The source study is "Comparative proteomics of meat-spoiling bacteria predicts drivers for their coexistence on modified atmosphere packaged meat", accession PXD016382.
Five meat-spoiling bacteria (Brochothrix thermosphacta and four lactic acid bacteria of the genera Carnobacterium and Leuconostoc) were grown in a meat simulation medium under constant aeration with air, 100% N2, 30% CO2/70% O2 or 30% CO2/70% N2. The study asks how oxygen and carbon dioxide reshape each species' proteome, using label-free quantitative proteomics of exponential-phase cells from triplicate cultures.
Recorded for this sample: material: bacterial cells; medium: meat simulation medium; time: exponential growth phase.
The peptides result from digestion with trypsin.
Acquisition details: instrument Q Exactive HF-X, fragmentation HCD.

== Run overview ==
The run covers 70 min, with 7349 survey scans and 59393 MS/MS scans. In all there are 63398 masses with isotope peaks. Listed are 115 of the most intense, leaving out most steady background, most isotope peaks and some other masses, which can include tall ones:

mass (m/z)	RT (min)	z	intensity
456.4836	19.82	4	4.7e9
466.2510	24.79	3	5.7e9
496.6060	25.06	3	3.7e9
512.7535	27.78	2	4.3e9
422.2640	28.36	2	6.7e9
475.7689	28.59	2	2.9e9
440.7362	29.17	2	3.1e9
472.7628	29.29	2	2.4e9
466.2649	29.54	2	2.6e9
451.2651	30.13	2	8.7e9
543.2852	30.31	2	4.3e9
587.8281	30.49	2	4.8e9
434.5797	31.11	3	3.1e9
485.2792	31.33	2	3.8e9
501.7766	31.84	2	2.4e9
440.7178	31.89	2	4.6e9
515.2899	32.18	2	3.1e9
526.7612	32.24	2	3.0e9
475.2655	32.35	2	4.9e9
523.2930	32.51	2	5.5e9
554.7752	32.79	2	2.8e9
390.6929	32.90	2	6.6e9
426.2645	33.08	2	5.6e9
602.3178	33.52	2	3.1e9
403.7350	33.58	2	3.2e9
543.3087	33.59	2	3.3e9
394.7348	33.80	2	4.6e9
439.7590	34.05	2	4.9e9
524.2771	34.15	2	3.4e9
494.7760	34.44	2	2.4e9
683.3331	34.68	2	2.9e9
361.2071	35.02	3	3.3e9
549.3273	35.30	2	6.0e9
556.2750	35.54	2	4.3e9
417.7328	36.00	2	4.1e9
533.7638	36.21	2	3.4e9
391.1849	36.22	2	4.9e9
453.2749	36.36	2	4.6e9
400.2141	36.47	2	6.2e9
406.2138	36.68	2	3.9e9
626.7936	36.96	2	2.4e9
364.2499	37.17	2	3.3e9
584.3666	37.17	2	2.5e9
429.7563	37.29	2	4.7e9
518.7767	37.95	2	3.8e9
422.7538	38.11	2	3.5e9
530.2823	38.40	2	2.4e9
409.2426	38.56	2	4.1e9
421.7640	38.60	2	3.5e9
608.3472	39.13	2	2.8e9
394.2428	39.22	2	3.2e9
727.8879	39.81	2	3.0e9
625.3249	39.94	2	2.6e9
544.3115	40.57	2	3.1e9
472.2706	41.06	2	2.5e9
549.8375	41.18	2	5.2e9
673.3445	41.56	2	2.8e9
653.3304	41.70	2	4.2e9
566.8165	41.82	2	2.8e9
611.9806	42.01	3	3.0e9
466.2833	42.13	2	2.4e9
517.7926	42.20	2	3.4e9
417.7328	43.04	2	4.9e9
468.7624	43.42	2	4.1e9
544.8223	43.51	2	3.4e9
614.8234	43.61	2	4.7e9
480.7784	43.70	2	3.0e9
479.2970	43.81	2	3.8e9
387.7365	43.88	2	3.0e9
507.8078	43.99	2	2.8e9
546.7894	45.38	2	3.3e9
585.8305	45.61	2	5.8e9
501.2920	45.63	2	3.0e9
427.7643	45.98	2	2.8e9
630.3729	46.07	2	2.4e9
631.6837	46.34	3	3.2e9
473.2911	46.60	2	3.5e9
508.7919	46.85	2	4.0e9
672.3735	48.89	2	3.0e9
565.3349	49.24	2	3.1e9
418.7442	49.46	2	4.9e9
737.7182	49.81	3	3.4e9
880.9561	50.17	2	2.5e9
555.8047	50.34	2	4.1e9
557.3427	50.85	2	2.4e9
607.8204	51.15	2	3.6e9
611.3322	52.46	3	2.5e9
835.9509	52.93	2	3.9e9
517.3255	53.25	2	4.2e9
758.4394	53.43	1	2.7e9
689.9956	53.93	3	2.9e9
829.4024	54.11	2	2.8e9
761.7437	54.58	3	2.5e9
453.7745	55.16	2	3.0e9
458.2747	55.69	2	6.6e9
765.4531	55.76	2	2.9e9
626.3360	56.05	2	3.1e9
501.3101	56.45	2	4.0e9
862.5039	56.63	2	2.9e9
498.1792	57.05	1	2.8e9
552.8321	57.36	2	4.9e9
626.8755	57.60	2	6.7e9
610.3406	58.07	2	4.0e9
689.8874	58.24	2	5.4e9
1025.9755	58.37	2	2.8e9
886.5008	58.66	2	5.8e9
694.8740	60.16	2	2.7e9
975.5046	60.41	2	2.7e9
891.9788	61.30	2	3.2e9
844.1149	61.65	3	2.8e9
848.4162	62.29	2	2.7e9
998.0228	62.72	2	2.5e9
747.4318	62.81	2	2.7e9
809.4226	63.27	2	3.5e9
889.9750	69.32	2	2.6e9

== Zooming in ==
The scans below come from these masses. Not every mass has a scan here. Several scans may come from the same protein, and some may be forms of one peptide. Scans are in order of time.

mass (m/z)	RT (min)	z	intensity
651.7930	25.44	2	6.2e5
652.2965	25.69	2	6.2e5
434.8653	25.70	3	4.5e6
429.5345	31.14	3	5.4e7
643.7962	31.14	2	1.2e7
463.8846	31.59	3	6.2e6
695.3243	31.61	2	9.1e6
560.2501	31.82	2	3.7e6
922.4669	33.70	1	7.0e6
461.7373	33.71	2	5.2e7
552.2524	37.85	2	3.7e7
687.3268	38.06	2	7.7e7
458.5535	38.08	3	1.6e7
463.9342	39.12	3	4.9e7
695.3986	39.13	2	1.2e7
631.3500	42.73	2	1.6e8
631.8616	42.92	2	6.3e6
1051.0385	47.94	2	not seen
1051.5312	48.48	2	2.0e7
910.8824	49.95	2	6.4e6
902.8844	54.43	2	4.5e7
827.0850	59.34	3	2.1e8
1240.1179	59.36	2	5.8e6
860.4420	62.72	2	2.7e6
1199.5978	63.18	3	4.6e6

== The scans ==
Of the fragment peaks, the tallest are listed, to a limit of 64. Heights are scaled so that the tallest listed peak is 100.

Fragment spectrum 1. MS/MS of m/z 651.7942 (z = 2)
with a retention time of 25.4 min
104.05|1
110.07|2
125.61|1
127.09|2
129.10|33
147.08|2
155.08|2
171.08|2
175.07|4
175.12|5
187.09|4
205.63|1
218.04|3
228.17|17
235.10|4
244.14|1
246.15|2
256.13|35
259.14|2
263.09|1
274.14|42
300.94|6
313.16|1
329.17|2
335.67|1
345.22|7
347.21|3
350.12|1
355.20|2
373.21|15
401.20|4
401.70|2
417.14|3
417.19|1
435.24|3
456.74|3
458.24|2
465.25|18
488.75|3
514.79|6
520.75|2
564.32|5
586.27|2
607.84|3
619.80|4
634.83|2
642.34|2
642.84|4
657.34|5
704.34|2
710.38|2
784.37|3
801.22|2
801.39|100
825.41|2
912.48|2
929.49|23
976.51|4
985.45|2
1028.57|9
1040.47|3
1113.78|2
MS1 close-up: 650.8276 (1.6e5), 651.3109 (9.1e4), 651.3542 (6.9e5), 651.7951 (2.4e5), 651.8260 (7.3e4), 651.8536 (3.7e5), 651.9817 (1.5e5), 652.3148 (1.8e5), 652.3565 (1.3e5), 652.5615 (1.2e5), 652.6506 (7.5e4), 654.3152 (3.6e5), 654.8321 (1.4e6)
Annotated peaks: 175.12: y1 | 619.80: precursor-CH4SO++ | 235.10: a2 | 435.24: y3 | 488.75: y8-CH4SO++ | 1040.47: y8 | 520.75: y8++ | 710.38: y5 | 586.27: y9++ | 825.41: y6 | 104.05: immonium M | 263.09: b2 | 350.12: b3
First choice: MMSQDM[Oxidation]KPYR
Chance of being right: 0.90

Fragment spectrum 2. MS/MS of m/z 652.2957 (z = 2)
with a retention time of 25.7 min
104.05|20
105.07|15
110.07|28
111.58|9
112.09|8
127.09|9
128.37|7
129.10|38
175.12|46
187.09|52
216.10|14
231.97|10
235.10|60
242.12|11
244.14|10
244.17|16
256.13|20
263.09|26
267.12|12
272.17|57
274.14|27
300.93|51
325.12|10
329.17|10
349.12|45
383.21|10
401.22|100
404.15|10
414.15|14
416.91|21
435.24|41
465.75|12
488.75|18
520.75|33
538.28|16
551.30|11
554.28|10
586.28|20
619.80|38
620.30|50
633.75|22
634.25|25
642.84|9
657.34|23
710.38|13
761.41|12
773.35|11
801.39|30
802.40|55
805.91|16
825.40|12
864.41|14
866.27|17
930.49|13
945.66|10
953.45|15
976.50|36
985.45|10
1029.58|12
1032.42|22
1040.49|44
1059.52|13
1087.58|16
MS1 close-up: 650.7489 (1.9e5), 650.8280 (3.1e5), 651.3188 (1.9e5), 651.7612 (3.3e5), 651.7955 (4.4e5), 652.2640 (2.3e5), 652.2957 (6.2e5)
Annotated peaks: 235.10: a2 | 620.30: precursor-CH4SO++ iso1 | 175.12: y1 | 1040.49: y8 | 435.24: y3 | 619.80: precursor-CH4SO++ | 976.50: y8-CH4SO | 520.75: y8++ | 263.09: b2 | 104.05: immonium M | 586.28: y9++ | 488.75: y8-CH4SO++ | 953.45: y7 | 710.38: y5 | 825.40: y6 | 761.41: y6-CH4SO | 554.28: y9-CH4SO++ | 112.09: immonium R-NH3
First choice: MMSQDM[Oxidation]KPYR isolated at M+1
Chance of being right: 0.99

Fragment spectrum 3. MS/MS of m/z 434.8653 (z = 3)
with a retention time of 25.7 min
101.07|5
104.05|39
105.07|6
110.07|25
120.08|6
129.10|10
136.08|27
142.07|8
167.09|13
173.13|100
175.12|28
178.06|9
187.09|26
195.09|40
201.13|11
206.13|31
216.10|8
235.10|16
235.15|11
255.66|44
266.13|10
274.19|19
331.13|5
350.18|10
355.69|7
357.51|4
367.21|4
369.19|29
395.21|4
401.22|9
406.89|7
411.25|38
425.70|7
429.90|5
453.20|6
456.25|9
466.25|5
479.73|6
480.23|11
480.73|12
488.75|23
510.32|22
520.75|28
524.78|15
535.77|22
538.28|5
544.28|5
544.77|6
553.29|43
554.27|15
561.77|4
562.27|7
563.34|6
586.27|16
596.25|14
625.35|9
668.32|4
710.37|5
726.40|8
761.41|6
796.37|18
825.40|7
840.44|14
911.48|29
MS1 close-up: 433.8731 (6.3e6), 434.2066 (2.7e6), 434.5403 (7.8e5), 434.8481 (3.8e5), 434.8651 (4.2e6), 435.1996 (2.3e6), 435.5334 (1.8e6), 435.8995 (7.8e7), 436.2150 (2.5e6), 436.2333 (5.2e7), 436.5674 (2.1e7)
The same neutral mass as scan 1, in a different charge state and at about the same time. Recurring here: that scan's y1, y5, y6, y8++ and y9++.
Annotated peaks: 104.05: immonium M | 175.12: y1 | 520.75: y8++ | 136.08: immonium Y | 488.75: y8-CH4SO++ | 235.10: a2 | 586.27: y9++ | 554.27: y9-CH4SO++ | 825.40: y6 | 355.69: y5++ | 563.34: y4 | 761.41: y6-CH4SO | 710.37: y5 | 101.07: immonium Q
First choice: MMSQDM[Oxidation]KPYR
Chance of being right: 0.99

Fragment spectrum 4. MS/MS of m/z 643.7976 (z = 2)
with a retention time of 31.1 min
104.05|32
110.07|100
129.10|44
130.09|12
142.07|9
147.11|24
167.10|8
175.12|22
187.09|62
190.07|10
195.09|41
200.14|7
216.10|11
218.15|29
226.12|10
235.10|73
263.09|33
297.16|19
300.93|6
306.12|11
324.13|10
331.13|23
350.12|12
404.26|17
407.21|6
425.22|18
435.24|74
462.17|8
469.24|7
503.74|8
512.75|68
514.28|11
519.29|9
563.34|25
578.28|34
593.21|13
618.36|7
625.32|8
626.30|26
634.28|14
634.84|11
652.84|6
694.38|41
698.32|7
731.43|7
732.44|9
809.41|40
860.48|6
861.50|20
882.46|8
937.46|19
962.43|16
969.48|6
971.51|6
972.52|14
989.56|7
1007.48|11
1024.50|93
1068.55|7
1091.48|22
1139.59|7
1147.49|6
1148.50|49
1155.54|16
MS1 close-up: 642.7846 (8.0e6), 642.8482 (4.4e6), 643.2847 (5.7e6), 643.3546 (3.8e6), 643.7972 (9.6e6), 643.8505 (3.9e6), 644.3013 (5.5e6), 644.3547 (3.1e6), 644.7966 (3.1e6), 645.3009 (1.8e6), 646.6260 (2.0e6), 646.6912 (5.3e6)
Against scan 1, this peptide measures about 15.99 Da lighter. The peaks in common include scan 1's b2, b3, y1 and y3. Moved by the same mass, divided by the ion's charge: that scan's y5 to 694.38, y6 to 809.41, y8++ to 512.75, y9++ to 578.28.
Annotated peaks: 1024.50: y8 | 435.24: y3 | 235.10: a2 | 512.75: y8++ | 694.38: y5 | 809.41: y6 | 578.28: y9++ | 263.09: b2 | 104.05: immonium M | 563.34: y4 | 331.13: SQD internal | 175.12: y1 | 937.46: y7 | 1155.54: y9 | 593.21: b5 | 350.12: b3 | 216.10: SQ internal | 1007.48: y8-NH3 | 462.17: MSQD internal | 503.74: y8-H2O++ | 469.24: y7++
First choice: MMSQDMKPYR
Chance of being right: 0.99

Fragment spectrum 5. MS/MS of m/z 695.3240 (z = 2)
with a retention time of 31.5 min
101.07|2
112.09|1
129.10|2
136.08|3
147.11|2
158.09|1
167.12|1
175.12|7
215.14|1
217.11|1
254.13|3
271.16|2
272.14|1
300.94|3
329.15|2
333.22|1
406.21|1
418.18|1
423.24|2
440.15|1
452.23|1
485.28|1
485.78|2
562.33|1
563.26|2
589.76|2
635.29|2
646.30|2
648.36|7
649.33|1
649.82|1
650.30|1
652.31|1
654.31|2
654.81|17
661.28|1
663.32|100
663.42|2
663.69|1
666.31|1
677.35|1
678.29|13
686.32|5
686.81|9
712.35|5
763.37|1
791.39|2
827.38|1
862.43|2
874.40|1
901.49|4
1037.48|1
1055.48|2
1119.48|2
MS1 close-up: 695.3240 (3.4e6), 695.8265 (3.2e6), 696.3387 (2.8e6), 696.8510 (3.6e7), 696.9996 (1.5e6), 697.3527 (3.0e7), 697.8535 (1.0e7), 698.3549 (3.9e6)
Annotated peaks: 663.32: precursor-CH4SO++ | 678.29: b5 | 686.81: precursor-NH3++ | 648.36: y5-CH4SO | 175.12: y1 | 686.32: precursor-H2O++ | 712.35: y5 | 254.13: b2-NH3 | 136.08: immonium Y | 1055.48: y8-CH4SO | 1119.48: y8 | 271.16: b2 | 563.26: b4 | 827.38: y6 | 406.21: a3 | 112.09: immonium R-NH3 | 272.14: y2-NH3 | 452.23: y3 | 1037.48: b8-CH4SO | 158.09: y1-NH3
First choice: NRYEDM[Oxidation]IYNR
Chance of being right: 0.99

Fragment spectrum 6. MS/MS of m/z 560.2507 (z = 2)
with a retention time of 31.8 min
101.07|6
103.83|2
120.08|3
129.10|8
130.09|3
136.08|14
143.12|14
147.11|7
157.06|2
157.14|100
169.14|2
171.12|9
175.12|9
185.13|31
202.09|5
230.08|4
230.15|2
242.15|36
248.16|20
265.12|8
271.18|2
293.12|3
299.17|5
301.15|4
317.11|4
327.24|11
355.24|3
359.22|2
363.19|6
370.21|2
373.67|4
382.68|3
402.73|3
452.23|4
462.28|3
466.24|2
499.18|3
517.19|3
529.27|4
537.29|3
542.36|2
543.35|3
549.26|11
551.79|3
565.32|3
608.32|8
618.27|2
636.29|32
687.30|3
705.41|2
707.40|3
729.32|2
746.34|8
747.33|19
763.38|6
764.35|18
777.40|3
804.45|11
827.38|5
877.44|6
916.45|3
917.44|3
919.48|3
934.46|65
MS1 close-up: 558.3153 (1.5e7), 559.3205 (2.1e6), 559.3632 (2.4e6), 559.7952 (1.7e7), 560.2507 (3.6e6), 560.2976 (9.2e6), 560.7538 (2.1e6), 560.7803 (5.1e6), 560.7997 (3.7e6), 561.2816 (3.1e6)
Relative to scan 5, this peptide measures about 270.15 Da lighter. Shared peaks include scan 5's y1, y3 and y6. Moved by the same mass: that scan's b4 to 293.12 (b2 here).
Annotated peaks: 136.08: immonium Y | 175.12: y1 | 265.12: a2 | 763.38: y6-CH4SO | 827.38: y6 | 452.23: y3 | 293.12: b2 | 565.32: y4
First choice: YEDM[Oxidation]IYNR
Chance of being right: 0.90
Further peaks fit a co-eluting peptide: AIGLQSGEDTK (2+, m/z 559.79): 147.11: y1 | 185.13: b2 | 242.15: b3 | 248.16: y2 | 355.24: b4 | 363.19: y3 | 549.26: y5 | 636.29: y6 | 764.35: y7 | 877.44: y8 | 934.46: y9

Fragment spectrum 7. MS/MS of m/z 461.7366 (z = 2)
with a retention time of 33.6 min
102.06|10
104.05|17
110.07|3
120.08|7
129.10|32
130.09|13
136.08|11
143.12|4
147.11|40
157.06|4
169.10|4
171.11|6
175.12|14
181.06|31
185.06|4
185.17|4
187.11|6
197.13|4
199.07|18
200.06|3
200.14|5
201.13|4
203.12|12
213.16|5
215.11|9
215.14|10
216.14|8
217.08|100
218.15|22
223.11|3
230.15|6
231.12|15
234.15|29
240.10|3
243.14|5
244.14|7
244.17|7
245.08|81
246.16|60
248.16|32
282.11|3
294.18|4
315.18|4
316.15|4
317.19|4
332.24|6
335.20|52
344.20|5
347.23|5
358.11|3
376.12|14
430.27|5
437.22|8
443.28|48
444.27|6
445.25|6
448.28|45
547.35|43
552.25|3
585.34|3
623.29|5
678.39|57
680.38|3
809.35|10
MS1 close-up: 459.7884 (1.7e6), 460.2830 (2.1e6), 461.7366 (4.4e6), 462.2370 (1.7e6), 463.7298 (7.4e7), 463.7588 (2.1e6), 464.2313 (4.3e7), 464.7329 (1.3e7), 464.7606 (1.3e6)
Annotated peaks: 217.08: a2 | 245.08: b2 | 678.39: y6 | 335.20: y3 | 448.28: y4 | 547.35: y5 | 147.11: y1 | 129.10: y1-H2O | 234.15: y2 | 104.05: immonium M | 231.12: MV internal | 376.12: b3 | 130.09: y1-NH3 | 203.12: MV-CO internal | 215.14: IT internal | 102.06: immonium E | 430.27: y4-H2O | 344.20: MVI internal | 213.16: VI internal | 185.17: VI-CO internal | 317.19: y3-H2O | 197.13: IT-H2O internal | 358.11: b3-H2O
First choice: DEMVITSK
Chance of being right: 0.99

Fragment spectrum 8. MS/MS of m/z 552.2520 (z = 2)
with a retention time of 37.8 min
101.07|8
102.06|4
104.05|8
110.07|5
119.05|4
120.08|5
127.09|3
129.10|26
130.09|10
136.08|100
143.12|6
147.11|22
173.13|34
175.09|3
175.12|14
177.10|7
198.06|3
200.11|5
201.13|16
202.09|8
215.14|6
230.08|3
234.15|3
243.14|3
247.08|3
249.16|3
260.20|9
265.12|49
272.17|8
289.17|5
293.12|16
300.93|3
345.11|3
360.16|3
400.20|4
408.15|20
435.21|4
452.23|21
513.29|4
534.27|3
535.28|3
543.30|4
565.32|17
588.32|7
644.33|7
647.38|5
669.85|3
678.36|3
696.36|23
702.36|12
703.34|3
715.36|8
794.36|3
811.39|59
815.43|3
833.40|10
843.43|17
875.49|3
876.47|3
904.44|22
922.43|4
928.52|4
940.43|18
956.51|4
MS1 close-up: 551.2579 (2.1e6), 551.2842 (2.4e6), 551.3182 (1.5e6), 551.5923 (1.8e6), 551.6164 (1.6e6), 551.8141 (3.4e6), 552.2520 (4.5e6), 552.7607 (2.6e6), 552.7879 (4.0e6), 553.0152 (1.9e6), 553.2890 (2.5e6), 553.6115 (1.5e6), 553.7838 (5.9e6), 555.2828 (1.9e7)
Relative to scan 6, this peptide measures about 16.00 Da lighter. The peaks in common include that scan's b2, y1, y3 and y4. Shifted by that mass: scan 6's y6 to 811.39.
Annotated peaks: 136.08: immonium Y | 811.39: y6 | 265.12: a2 | 696.36: y5 | 452.23: y3 | 408.15: b3 | 940.43: y7 | 565.32: y4 | 293.12: b2 | 175.12: y1 | 104.05: immonium M | 289.17: y2 | 922.43: y7-H2O | 435.21: y3-NH3 | 102.06: immonium E | 247.08: DM internal | 794.36: y6-NH3 | 360.16: DMI internal
First choice: YEDMIYNR
Chance of being right: 0.99
Further peaks fit a co-eluting peptide: RQDLMAQLK (2+, m/z 551.81): 147.11: y1 | 260.20: y2 | 400.20: b3 | 513.29: b4 | 644.33: b5 | 715.36: b6 | 843.43: b7 | 956.51: b8

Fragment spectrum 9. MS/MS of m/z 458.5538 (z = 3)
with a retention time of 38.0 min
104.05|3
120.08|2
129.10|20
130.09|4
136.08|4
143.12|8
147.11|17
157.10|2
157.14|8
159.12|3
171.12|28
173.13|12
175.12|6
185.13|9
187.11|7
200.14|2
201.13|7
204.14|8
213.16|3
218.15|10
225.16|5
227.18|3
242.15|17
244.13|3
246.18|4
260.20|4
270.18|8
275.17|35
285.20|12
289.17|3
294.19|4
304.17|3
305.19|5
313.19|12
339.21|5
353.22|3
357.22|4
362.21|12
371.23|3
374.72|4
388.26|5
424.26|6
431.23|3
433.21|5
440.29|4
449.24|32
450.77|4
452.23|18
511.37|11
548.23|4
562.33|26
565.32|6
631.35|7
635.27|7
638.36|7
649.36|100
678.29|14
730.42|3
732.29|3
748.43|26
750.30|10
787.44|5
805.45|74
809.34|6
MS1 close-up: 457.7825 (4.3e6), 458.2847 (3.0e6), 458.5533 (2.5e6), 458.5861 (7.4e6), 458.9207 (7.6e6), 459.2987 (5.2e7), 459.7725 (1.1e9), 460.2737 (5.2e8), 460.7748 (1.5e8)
Against scan 5, this peptide measures about 15.99 Da lighter. Recurring here: that scan's b5, y1 and y3.
Annotated peaks: 452.23: y3 | 678.29: b5 | 175.12: y1 | 809.34: b6 | 565.32: y4 | 136.08: immonium Y | 104.05: immonium M | 289.17: y2
First choice: NRYEDMIYNR
Chance of being right: 0.90
Further peaks fit a co-eluting peptide: KVVLAIDSDEER (3+, m/z 458.59): 304.17: y2 | 433.21: y3 | 511.37: b5 | 548.23: y4 | 635.27: y5 | 750.30: y6

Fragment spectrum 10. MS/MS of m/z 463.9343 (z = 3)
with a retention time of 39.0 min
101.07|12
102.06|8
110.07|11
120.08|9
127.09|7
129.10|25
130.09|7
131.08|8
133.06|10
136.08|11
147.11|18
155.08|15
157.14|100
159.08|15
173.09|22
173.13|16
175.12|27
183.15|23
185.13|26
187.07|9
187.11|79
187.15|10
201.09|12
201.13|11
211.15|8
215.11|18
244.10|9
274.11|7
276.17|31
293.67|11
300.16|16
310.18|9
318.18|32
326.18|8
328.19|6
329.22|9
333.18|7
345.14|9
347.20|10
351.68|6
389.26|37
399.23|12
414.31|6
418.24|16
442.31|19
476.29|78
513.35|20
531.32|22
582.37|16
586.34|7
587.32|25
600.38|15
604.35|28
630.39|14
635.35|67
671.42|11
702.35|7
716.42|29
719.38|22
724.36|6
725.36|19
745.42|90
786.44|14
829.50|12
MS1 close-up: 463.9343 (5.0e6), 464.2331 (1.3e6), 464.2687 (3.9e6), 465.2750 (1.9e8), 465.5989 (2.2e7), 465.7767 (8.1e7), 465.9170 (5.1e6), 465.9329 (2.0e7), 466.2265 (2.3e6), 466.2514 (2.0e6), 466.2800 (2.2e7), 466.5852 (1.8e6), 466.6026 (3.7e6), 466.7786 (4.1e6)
Annotated peaks: 476.29: y4 | 389.26: y3 | 276.17: y2 | 604.35: y5 | 175.12: y1 | 587.32: y5-NH3 | 719.38: y6 | 513.35: b5 | 442.31: b4 | 582.37: b6-H2O | 600.38: b6 | 786.44: b8 | 101.07: immonium Q | 671.42: b7 | 293.67: y5-H2O++ | 329.22: b3 | 345.14: ASAD internal | 702.35: y6-NH3 | 274.11: SAD internal | 586.34: y5-H2O | 414.31: a4 | 351.68: y6-NH3++
First choice: KSIIASADQSLTR
Chance of being right: 0.99

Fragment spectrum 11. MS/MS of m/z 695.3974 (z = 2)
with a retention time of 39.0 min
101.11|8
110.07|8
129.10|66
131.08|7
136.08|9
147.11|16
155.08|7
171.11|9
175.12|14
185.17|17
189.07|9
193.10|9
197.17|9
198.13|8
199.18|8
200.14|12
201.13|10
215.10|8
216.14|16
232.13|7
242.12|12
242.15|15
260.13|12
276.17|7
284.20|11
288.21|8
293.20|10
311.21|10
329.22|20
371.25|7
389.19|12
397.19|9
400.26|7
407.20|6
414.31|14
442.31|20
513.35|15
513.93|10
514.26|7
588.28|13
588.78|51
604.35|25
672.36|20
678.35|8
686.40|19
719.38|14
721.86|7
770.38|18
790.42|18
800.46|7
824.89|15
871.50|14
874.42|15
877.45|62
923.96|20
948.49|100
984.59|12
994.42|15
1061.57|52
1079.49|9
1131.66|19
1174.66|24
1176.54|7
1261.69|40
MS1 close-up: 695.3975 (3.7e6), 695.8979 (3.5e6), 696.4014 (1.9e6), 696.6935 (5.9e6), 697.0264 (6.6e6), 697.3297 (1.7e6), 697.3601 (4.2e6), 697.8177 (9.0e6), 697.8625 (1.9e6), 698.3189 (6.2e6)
Same neutral mass as scan 10, in a different charge state and at about the same time. The peaks in common include that scan's b3, b4, b5, y1, y2, y5 and y6.
Annotated peaks: 948.49: y9 | 877.45: y8 | 1061.57: y10 | 1261.69: y12 | 604.35: y5 | 1174.66: y11 | 329.22: b3 | 442.31: b4 | 790.42: y7 | 216.14: b2 | 513.35: b5 | 175.12: y1 | 719.38: y6 | 414.31: a4 | 311.21: b3-H2O | 201.13: SI internal | 198.13: b2-H2O | 101.11: a1 | 371.25: y3-H2O | 276.17: y2
First choice: KSIIASADQSLTR
Chance of being right: 0.99

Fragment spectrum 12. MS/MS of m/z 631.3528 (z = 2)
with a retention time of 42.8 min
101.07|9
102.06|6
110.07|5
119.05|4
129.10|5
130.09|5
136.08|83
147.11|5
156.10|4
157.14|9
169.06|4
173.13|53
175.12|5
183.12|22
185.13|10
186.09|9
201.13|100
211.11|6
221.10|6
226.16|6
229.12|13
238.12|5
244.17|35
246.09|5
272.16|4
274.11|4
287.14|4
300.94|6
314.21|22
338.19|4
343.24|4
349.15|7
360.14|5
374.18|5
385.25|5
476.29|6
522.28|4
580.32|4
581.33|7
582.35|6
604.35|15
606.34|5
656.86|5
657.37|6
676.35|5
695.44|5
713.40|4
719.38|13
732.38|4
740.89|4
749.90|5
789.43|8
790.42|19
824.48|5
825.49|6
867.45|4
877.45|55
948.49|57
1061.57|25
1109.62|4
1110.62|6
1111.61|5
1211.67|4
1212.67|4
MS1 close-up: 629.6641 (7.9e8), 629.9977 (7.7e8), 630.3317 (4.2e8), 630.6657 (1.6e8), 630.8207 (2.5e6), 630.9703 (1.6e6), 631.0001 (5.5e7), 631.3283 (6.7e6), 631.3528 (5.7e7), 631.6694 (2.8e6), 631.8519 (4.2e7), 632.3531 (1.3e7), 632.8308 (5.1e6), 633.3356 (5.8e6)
Compared with scan 11, the neutral mass is about 128.09 Da lighter. Shared peaks include scan 11's y1, y5, y6, y7, y8, y9 and y10. Shifted by that mass: that scan's b3 to 201.13 (b2 here), b4 to 314.21 (b3 here), b5 to 385.25 (b4 here).
Annotated peaks: 201.13: b2 | 948.49: y9 | 877.45: y8 | 173.13: a2 | 1061.57: y10 | 314.21: b3 | 183.12: b2-H2O | 790.42: y7 | 604.35: y5 | 719.38: y6 | 185.13: IA internal | 101.07: immonium Q | 157.14: IA-CO internal | 476.29: y4 | 385.25: b4 | 175.12: y1 | 272.16: IAS internal | 522.28: y10-H2O++ | 274.11: SAD internal
First choice: SIIASADQSLTR
Chance of being right: 0.90

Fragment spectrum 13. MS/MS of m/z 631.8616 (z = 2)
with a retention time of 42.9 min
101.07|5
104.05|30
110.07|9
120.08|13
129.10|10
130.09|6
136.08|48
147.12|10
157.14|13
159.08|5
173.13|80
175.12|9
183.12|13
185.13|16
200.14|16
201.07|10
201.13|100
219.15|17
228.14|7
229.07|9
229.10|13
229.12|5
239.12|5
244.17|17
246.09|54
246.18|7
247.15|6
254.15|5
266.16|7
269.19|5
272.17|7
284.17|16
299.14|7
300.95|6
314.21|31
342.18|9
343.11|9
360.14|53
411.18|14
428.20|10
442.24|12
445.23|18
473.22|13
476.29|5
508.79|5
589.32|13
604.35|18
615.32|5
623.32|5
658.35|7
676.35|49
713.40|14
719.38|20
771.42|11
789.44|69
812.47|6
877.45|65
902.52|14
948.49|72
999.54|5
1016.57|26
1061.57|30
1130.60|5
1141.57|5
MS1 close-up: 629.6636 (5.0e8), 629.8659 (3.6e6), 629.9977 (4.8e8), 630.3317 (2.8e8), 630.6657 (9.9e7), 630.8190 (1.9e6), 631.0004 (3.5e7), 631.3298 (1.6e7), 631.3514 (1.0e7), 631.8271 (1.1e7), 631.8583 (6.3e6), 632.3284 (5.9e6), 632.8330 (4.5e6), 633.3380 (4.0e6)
Annotated peaks: 201.13: b2 | 173.13: a2 | 948.49: y9 | 877.45: y8 | 314.21: b3 | 1061.57: y10 | 719.38: y6 | 604.35: y5 | 183.12: b2-H2O | 175.12: y1 | 658.35: b7 | 476.29: y4 | 101.07: immonium Q
First choice: SIIASAN[Deamidated]QSLTR isolated at M+1
Chance of being right: 0.90

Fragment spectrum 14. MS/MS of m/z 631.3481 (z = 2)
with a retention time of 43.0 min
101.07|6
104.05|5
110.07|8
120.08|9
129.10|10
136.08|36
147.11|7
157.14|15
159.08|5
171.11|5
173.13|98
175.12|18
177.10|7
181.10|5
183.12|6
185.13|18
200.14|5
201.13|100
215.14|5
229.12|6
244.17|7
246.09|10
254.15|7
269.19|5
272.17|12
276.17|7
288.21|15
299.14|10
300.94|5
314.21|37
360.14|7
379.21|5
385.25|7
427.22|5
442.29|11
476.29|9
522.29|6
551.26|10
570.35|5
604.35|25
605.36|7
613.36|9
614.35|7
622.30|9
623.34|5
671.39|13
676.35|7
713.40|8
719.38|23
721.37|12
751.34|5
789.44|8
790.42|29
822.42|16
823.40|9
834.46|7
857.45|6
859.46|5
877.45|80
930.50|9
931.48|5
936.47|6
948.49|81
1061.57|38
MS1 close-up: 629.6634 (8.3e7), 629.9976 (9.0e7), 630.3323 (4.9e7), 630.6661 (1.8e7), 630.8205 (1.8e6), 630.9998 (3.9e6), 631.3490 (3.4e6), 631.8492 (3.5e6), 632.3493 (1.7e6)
Same precursor as scan 12 and at about the same time. Recurring here: scan 12's y1, y4, y5, y6, y7, y8, y9 and y10.
Annotated peaks: 201.13: b2 | 173.13: a2 | 948.49: y9 | 877.45: y8 | 1061.57: y10 | 314.21: b3 | 790.42: y7 | 604.35: y5 | 719.38: y6 | 185.13: IA internal | 175.12: y1 | 157.14: IA-CO internal | 476.29: y4 | 385.25: b4 | 276.17: y2 | 522.29: y10-H2O++ | 101.07: immonium Q | 183.12: b2-H2O | 159.08: AS internal | 215.14: LT internal
First choice: SIIASADQSLTR
Chance of being right: 0.99

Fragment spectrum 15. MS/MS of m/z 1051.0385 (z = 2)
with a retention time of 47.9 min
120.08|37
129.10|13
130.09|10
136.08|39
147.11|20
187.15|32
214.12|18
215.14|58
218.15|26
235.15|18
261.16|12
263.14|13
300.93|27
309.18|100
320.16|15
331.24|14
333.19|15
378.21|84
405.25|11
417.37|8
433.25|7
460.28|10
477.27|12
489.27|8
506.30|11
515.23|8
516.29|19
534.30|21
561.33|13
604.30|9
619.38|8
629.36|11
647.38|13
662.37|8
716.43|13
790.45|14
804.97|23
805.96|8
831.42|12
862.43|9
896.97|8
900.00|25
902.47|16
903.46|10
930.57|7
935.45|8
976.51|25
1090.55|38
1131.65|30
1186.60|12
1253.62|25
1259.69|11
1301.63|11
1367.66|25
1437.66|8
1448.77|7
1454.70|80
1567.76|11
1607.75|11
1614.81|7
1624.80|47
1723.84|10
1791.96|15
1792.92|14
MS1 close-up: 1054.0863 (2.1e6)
Annotated peaks: 378.21: b3 | 1454.70: y13 | 215.14: b2 | 1624.80: y15 | 136.08: immonium Y | 1090.55: y10 | 187.15: a2 | 218.15: y2 | 1367.66: y12 | 976.51: y9 | 1253.62: y11 | 534.30: b5 | 147.11: y1 | 516.29: b5-H2O | 235.15: YV-CO internal | 320.16: YVG internal | 331.24: y3 | 790.45: y7 | 647.38: b6 | 561.33: y5 | 129.10: y1-H2O | 263.14: YV internal | 477.27: b4 | 506.30: a5 | 1607.75: y15-NH3 | 629.36: b6-H2O | 1567.76: y14 | 460.28: y4 | 130.09: y1-NH3 | 862.43: y16++ | 662.37: y6 | 935.45: y17-NH3++ | 1437.66: y13-NH3 | 433.25: LYVG internal
First choice: TLYVGISNYNGEQTTEIAK
Chance of being right: 0.99

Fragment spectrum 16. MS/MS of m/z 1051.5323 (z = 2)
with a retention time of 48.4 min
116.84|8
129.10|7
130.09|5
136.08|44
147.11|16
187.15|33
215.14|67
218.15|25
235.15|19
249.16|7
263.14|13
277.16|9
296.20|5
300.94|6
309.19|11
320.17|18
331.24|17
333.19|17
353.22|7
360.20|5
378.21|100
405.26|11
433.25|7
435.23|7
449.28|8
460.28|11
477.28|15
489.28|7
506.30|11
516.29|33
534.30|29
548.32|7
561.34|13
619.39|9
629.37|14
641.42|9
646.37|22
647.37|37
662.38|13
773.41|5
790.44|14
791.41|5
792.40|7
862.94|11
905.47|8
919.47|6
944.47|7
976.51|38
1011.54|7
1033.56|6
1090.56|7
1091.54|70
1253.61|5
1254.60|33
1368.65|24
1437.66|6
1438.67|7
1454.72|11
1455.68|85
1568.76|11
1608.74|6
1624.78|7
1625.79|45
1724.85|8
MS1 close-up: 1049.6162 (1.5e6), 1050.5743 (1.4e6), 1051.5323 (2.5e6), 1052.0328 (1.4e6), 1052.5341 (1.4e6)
Relative to scan 15, the neutral mass is about 0.99 Da heavier. Recurring here: scan 15's b5, y1, y2, y3, y4, y6, y7 and y9. Moved by the same mass: that scan's y10 to 1091.54, y11 to 1254.60, y12 to 1368.65, y13 to 1455.68, y14 to 1568.76.
Annotated peaks: 378.21: b3 | 1455.68: y13 | 1091.54: y10 | 215.14: b2 | 1625.79: y15 | 136.08: immonium Y | 976.51: y9 | 1254.60: y11 | 187.15: a2 | 516.29: b5-H2O | 534.30: b5 | 218.15: y2 | 1368.65: y12 | 235.15: YV-CO internal | 320.17: YVG internal | 331.24: y3 | 147.11: y1 | 477.28: b4 | 629.37: b6-H2O | 790.44: y7 | 662.38: y6 | 263.14: YV internal | 460.28: y4 | 862.94: y16++ | 1568.76: y14 | 506.30: a5 | 277.16: LY internal | 449.28: a4 | 1724.85: y16 | 1624.78: b15-H2O | 433.25: LYVG internal | 1438.67: y13-NH3 | 249.16: LY-CO internal | 944.47: y17++ | 1011.54: b9 | 129.10: y1-H2O | 1437.66: y13-H2O | 130.09: y1-NH3 | 360.20: b3-H2O | 773.41: y7-NH3
First choice: TLYVGISNYN[Deamidated]GEQTTEIAK
Chance of being right: 0.99

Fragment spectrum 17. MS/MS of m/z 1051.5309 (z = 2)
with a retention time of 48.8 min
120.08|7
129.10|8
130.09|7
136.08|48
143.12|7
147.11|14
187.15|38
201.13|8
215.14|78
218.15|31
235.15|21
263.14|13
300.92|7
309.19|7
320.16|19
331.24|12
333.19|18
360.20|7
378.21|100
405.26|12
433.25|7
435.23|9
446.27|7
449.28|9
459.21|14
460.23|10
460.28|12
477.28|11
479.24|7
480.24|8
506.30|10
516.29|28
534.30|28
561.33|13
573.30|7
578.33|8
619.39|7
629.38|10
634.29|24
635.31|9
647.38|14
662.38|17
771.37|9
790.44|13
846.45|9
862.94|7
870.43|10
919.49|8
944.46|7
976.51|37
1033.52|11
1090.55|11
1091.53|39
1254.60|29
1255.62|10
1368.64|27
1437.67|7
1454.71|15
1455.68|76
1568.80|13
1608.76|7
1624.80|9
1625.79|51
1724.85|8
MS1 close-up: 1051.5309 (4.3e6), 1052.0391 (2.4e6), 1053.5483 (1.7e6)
The same precursor as scan 16 and at about the same time. Recurring here: scan 16's y10, y11, y12, y13, y15, y16, y16++ and y17++.
Annotated peaks: 378.21: b3 | 215.14: b2 | 1455.68: y13 | 1625.79: y15 | 136.08: immonium Y | 1091.53: y10 | 187.15: a2 | 976.51: y9 | 218.15: y2 | 1254.60: y11 | 534.30: b5 | 516.29: b5-H2O | 1368.64: y12 | 235.15: YV-CO internal | 320.16: YVG internal | 662.38: y6 | 147.11: y1 | 647.38: b6 | 561.33: y5 | 790.44: y7 | 263.14: YV internal | 331.24: y3 | 460.28: y4 | 477.28: b4 | 506.30: a5 | 629.38: b6-H2O | 449.28: a4 | 480.24: y9-NH3++ | 201.13: y2-NH3 | 1724.85: y16 | 919.49: y8 | 129.10: y1-H2O | 944.46: y17++ | 433.25: LYVG internal | 130.09: y1-NH3 | 619.39: a6 | 360.20: b3-H2O | 1608.76: y15-NH3 | 862.94: y16++ | 1437.67: y13-H2O
First choice: TLYVGISNYN[Deamidated]GEQTTEIAK
Chance of being right: 0.99

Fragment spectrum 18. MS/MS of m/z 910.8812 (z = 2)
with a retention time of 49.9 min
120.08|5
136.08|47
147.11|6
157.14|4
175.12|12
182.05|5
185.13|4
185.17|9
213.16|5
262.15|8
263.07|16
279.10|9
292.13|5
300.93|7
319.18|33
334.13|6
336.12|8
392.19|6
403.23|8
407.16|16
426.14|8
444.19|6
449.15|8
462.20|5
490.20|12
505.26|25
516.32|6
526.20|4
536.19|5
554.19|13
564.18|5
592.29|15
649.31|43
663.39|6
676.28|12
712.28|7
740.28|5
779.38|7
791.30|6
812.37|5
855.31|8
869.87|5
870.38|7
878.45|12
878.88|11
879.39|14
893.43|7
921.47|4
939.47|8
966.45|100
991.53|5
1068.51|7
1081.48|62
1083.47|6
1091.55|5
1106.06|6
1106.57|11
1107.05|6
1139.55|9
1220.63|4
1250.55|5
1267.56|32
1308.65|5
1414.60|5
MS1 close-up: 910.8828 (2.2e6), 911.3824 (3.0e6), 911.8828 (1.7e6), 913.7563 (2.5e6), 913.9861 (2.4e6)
Annotated peaks: 966.45: y9 | 1081.48: y10 | 136.08: immonium Y | 649.31: y6 | 319.18: y3 | 1267.56: y11 | 505.26: y4 | 263.07: DM[Oxidation] internal | 407.16: b4 | 592.29: y5 | 879.39: precursor-CH4SO++ iso1 | 554.19: b5 | 490.20: b5-CH4SO | 676.28: b6-CH4SO | 175.12: y1 | 878.88: precursor-CH4SO++ | 279.10: YD internal | 262.15: y2 | 855.31: b7 | 426.14: YDM[Oxidation] internal | 449.15: DM[Oxidation]W internal | 336.12: GYD internal | 712.28: a6 | 791.30: b7-CH4SO | 334.13: M[Oxidation]W internal | 740.28: b6 | 1414.60: y12 | 292.13: b3 | 536.19: b5-H2O | 564.18: DM[Oxidation]WD internal | 812.37: y7 | 526.20: a5
First choice: AGYDM[Oxidation]WDGPYGSWGSR
Chance of being right: 0.99

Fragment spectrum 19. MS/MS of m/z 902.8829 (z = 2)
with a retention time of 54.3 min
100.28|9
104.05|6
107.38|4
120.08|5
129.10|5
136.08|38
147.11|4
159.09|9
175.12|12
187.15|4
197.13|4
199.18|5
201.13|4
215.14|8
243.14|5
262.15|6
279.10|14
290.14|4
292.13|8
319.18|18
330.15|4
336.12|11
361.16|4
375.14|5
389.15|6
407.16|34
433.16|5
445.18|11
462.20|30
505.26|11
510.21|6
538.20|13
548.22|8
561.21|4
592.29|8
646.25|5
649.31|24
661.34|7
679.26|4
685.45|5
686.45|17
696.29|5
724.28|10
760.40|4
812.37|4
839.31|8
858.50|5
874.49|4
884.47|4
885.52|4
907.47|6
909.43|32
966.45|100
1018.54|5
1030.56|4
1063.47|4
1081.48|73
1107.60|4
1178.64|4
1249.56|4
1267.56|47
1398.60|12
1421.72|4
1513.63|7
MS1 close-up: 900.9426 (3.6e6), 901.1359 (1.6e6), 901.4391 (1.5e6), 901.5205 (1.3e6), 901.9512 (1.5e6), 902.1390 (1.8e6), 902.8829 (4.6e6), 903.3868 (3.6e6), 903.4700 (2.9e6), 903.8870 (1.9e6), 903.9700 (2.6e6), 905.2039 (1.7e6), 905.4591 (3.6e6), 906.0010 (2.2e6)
Compared with scan 18, the neutral mass is about 16.00 Da lighter. Recurring here: scan 18's y3, y4, y5, y6, y7, y9, y10 and y11. Shifted by that mass: scan 18's b5 to 538.20, b6 to 724.28, b7 to 839.31, y12 to 1398.60.
Annotated peaks: 966.45: y9 | 1081.48: y10 | 1267.56: y11 | 136.08: immonium Y | 407.16: b4 | 909.43: y8 | 649.31: y6 | 319.18: y3 | 279.10: YD internal | 538.20: b5 | 175.12: y1 | 1398.60: y12 | 505.26: y4 | 336.12: GYD internal | 724.28: b6 | 159.09: immonium W | 839.31: b7 | 292.13: b3 | 592.29: y5 | 1513.63: y13 | 510.21: a5 | 262.15: y2 | 104.05: immonium M | 389.15: b4-H2O | 696.29: a6 | 1249.56: y11-H2O | 812.37: y7 | 1063.47: y10-H2O
First choice: AGYDMWDGPYGSWGSR
Chance of being right: 0.99
Further peaks fit a co-eluting peptide: IEAAGGEASLFVGDVQSR (2+, m/z 903.47): 243.14: b2 | 661.34: y6 | 907.47: y8 | 1178.64: y11 | 1421.72: y14

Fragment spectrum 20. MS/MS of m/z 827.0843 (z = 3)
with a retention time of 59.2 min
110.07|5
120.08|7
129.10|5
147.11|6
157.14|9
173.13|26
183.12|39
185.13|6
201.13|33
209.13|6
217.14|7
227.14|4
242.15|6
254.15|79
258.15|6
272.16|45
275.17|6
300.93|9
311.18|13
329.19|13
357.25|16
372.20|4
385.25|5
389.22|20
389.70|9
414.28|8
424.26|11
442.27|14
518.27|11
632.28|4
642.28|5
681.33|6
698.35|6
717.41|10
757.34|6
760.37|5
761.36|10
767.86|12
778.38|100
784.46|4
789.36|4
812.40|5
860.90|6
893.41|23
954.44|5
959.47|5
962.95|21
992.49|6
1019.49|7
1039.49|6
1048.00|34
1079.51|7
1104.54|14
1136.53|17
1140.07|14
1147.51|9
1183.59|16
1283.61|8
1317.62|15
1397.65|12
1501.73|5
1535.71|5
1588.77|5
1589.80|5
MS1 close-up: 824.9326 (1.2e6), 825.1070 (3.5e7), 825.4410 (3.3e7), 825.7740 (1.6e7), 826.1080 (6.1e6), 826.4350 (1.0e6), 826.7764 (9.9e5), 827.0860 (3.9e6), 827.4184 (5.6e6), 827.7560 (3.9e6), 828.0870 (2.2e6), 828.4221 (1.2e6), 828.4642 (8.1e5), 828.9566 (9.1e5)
Annotated peaks: 778.38: y6 | 254.15: b3-H2O | 272.16: b3 | 183.12: b2-H2O | 1048.00: y18++ | 201.13: b2 | 173.13: a2 | 893.41: y7 | 962.95: y16++ | 389.22: y3 | 1136.53: y10 | 1183.59: y21++ | 357.25: a4 | 1140.07: y20++ | 1104.54: y19++ | 442.27: b5 | 329.19: SALG internal | 767.86: y13++ | 1397.65: y12 | 518.27: y4 | 424.26: b5-H2O | 761.36: y6-NH3 | 157.14: AL-CO internal | 389.70: y6++ | 1283.61: y11 | 414.28: a5 | 1019.49: y17++ | 120.08: immonium F | 1079.51: y9 | 1039.49: y18-NH3++ | 860.90: y14++ | 147.11: y1 | 185.13: AL internal | 992.49: y8 | 258.15: y2-NH3 | 275.17: y2 | 242.15: ALG internal | 681.33: y5 | 110.07: immonium H | 385.25: b4 | 129.10: y1-H2O | 954.44: y16-NH3++ | 760.37: y6-H2O | 632.28: PYENQ internal | 372.20: y3-NH3
First choice: ISALGLGFWHNFGSVDPYENQK
Chance of being right: 0.99

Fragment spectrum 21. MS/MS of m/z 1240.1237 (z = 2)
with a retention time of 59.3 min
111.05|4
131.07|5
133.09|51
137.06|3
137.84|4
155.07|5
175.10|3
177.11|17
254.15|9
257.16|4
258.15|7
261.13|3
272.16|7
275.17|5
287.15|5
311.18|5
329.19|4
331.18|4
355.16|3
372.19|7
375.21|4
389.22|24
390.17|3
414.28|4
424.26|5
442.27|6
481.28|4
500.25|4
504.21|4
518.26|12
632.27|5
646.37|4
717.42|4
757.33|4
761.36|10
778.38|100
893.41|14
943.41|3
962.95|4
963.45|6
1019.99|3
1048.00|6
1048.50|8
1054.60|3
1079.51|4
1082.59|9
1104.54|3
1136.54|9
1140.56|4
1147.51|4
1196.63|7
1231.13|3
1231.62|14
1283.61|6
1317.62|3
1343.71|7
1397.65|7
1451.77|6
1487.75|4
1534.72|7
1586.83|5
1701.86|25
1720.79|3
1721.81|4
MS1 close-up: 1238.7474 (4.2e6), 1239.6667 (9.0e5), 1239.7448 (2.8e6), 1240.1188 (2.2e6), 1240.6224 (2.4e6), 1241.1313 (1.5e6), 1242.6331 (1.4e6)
Same neutral mass as scan 20, in a different charge state and at about the same time. The peaks in common include scan 20's y7, y9, y10, y11, y12, y16++, y18++ and y19++.
Annotated peaks: 778.38: y6 | 1701.86: b16 | 389.22: y3 | 893.41: y7 | 1231.62: precursor-NH3++ | 518.26: y4 | 761.36: y6-NH3 | 254.15: b3-H2O | 1136.54: y10 | 1082.59: b10 | 1048.50: y18++ iso1 | 1534.72: y13 | 258.15: y2-NH3 | 1397.65: y12 | 372.19: y3-NH3 | 1196.63: b11 | 272.16: b3 | 1343.71: b12 | 1283.61: y11 | 963.45: y16++ iso1 | 442.27: b5 | 1048.00: y18++ | 275.17: y2 | 424.26: b5-H2O | 632.27: PYENQ internal | 1586.83: b15 | 962.95: y16++ | 504.21: PYEN internal | 329.19: SALG internal | 1079.51: y9 | 1721.81: y14 iso1 | 257.16: y2-H2O | 375.21: GLGF internal | 500.25: y4-H2O | 414.28: a5 | 1104.54: y19++ | 1054.60: a10 | 390.17: PYE internal | 1720.79: y14 | 261.13: PY internal
First choice: ISALGLGFWHNFGSVDPYENQK
Chance of being right: 0.99

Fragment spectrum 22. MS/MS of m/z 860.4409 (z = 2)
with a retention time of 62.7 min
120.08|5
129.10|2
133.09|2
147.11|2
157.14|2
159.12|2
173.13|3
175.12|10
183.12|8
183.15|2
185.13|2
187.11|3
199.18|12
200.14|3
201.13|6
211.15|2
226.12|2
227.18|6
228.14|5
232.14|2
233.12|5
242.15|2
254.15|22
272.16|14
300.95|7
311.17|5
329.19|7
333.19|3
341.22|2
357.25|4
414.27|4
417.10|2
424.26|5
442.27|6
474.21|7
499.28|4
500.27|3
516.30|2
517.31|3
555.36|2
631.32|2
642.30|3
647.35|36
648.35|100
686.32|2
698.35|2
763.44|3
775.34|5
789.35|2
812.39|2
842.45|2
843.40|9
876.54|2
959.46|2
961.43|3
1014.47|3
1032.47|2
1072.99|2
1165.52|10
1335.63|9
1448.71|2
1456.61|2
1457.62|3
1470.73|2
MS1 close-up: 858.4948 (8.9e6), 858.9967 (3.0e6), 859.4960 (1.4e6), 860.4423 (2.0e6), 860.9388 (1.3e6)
Compared with scan 20, this peptide measures about 759.36 Da lighter. The peaks in common include scan 20's b2, b3 and b5. Moved by the same mass: that scan's y8 to 233.12 (y2 here).
Annotated peaks: 254.15: b3-H2O | 272.16: b3 | 1165.52: y10 | 1335.63: y12 | 183.12: b2-H2O | 329.19: SALG internal | 442.27: b5 | 201.13: b2 | 120.08: immonium F | 424.26: b5-H2O | 233.12: y2 | 228.14: GLG internal | 775.34: y7 | 414.27: a5 | 961.43: y8 | 173.13: a2 | 1470.73: b14-NH3 | 1448.71: y13 | 242.15: ALG internal | 341.22: LGLG internal | 555.36: b6
First choice: ISALGLGFWHNFGSVD
Chance of being right: 0.99

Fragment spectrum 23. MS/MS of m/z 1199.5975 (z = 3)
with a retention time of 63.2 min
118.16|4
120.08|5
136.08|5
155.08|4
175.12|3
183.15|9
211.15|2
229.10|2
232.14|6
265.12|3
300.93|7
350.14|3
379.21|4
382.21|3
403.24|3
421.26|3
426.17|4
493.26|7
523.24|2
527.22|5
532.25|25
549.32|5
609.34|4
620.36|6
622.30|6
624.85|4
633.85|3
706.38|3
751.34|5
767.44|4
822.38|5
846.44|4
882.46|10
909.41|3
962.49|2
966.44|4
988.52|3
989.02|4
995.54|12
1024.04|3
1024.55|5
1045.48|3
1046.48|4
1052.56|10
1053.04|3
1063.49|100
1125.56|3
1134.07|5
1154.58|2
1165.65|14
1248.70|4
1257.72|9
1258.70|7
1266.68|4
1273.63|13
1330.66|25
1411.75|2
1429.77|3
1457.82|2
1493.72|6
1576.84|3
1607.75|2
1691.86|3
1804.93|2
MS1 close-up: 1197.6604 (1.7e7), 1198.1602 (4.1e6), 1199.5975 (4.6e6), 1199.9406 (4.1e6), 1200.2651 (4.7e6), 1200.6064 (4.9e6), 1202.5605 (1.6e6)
Annotated peaks: 1063.49: y10 | 1330.66: y13 | 532.25: y10++ | 1165.65: b11 | 1273.63: y12 | 995.54: b9 | 882.46: b8 | 1052.56: b10 | 183.15: PI-CO internal | 493.26: y4 | 232.14: y2 | 1493.72: y14 | 622.30: y5 | 620.36: b6 | 549.32: b5 | 120.08: immonium F | 1134.07: b20++ | 822.38: y7 | 527.22: TYFD internal | 136.08: immonium Y | 751.34: y6 | 624.85: b12-H2O++ | 966.44: y9 | 155.08: GP internal | 767.44: b7 | 1266.68: b12 | 846.44: b15++ | 426.17: YFD internal | 1248.70: b12-H2O | 1046.48: y10-NH3 | 379.21: y3 | 706.38: b13-H2O++ | 1045.48: y10-H2O | 1125.56: b20-NH3++ | 421.26: b4 | 175.12: y1 | 1429.77: b13 | 633.85: b12++ | 909.41: y8 | 1576.84: b14 | 265.12: TY internal | 1691.86: b15 | 1607.75: y15 | 229.10: NN internal | 1804.93: b16 | 1411.75: b13-H2O | 211.15: PI internal | 523.24: y10-H2O++
First choice: AIVHQAFDLGITYFDLANNYGPIPGSAEENFGR
Chance of being right: 0.99

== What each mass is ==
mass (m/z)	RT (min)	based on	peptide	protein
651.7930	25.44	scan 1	MMSQDM[Oxidation]KPYR	Aldo/keto reductase (A0AB35FXR3)
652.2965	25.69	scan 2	MMSQDM[Oxidation]KPYR isolated at M+1	Aldo/keto reductase (A0AB35FXR3)
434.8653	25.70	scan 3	MMSQDM[Oxidation]KPYR	Aldo/keto reductase (A0AB35FXR3)
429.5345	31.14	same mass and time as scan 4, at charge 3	MMSQDMKPYR	Aldo/keto reductase (A0AB35FXR3)
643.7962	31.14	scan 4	MMSQDMKPYR	Aldo/keto reductase (A0AB35FXR3)
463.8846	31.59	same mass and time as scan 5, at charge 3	NRYEDM[Oxidation]IYNR	Aldo/keto reductase (A0AB35FXR3)
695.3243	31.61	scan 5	NRYEDM[Oxidation]IYNR	Aldo/keto reductase (A0AB35FXR3)
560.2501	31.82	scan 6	YEDM[Oxidation]IYNR	Aldo/keto reductase (A0AB35FXR3)
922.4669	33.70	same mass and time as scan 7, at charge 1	DEMVITSK	Aldo/keto reductase (A0AB35FXR3)
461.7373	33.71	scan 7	DEMVITSK	Aldo/keto reductase (A0AB35FXR3)
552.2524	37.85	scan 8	YEDMIYNR	Aldo/keto reductase (A0AB35FXR3)
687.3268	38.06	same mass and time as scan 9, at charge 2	NRYEDMIYNR	Aldo/keto reductase (A0AB35FXR3)
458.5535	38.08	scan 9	NRYEDMIYNR	Aldo/keto reductase (A0AB35FXR3)
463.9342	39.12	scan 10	KSIIASADQSLTR	Aldo/keto reductase (A0AB35FXR3)
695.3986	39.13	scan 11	KSIIASADQSLTR	Aldo/keto reductase (A0AB35FXR3)
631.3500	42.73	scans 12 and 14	SIIASADQSLTR	Aldo/keto reductase (A0AB35FXR3)
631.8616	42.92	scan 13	SIIASAN[Deamidated]QSLTR isolated at M+1	a variant or close relative of Aldo/keto reductase (A0AB35FXR3)
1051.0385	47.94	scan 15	TLYVGISNYNGEQTTEIAK	a variant or close relative of Aldo/keto reductase (A0AB35FXR3)
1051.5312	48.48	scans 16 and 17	TLYVGISNYN[Deamidated]GEQTTEIAK	a variant or close relative of Aldo/keto reductase (A0AB35FXR3)
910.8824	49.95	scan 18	AGYDM[Oxidation]WDGPYGSWGSR	Aldo/keto reductase (A0AB35FXR3)
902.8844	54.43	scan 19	AGYDMWDGPYGSWGSR	Aldo/keto reductase (A0AB35FXR3)
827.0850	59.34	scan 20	ISALGLGFWHNFGSVDPYENQK	a variant or close relative of Aldo/keto reductase (A0AB35FXR3)
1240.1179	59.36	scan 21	ISALGLGFWHNFGSVDPYENQK	a variant or close relative of Aldo/keto reductase (A0AB35FXR3)
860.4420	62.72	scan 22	ISALGLGFWHNFGSVD	Aldo/keto reductase (A0AB35FXR3)
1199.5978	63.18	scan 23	AIVHQAFDLGITYFDLANNYGPIPGSAEENFGR	Aldo/keto reductase (A0AB35FXR3)

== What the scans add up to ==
- Scans 1, 2, 3, 4, 5, 6, 7, 8, 9, 10, 11, 12, 13, 14, 15, 16, 17, 18, 19, 20, 21, 22 and 23: 12 peptides of Aldo/keto reductase (KII88_02870, A0AB35FXR3) or of its close relatives.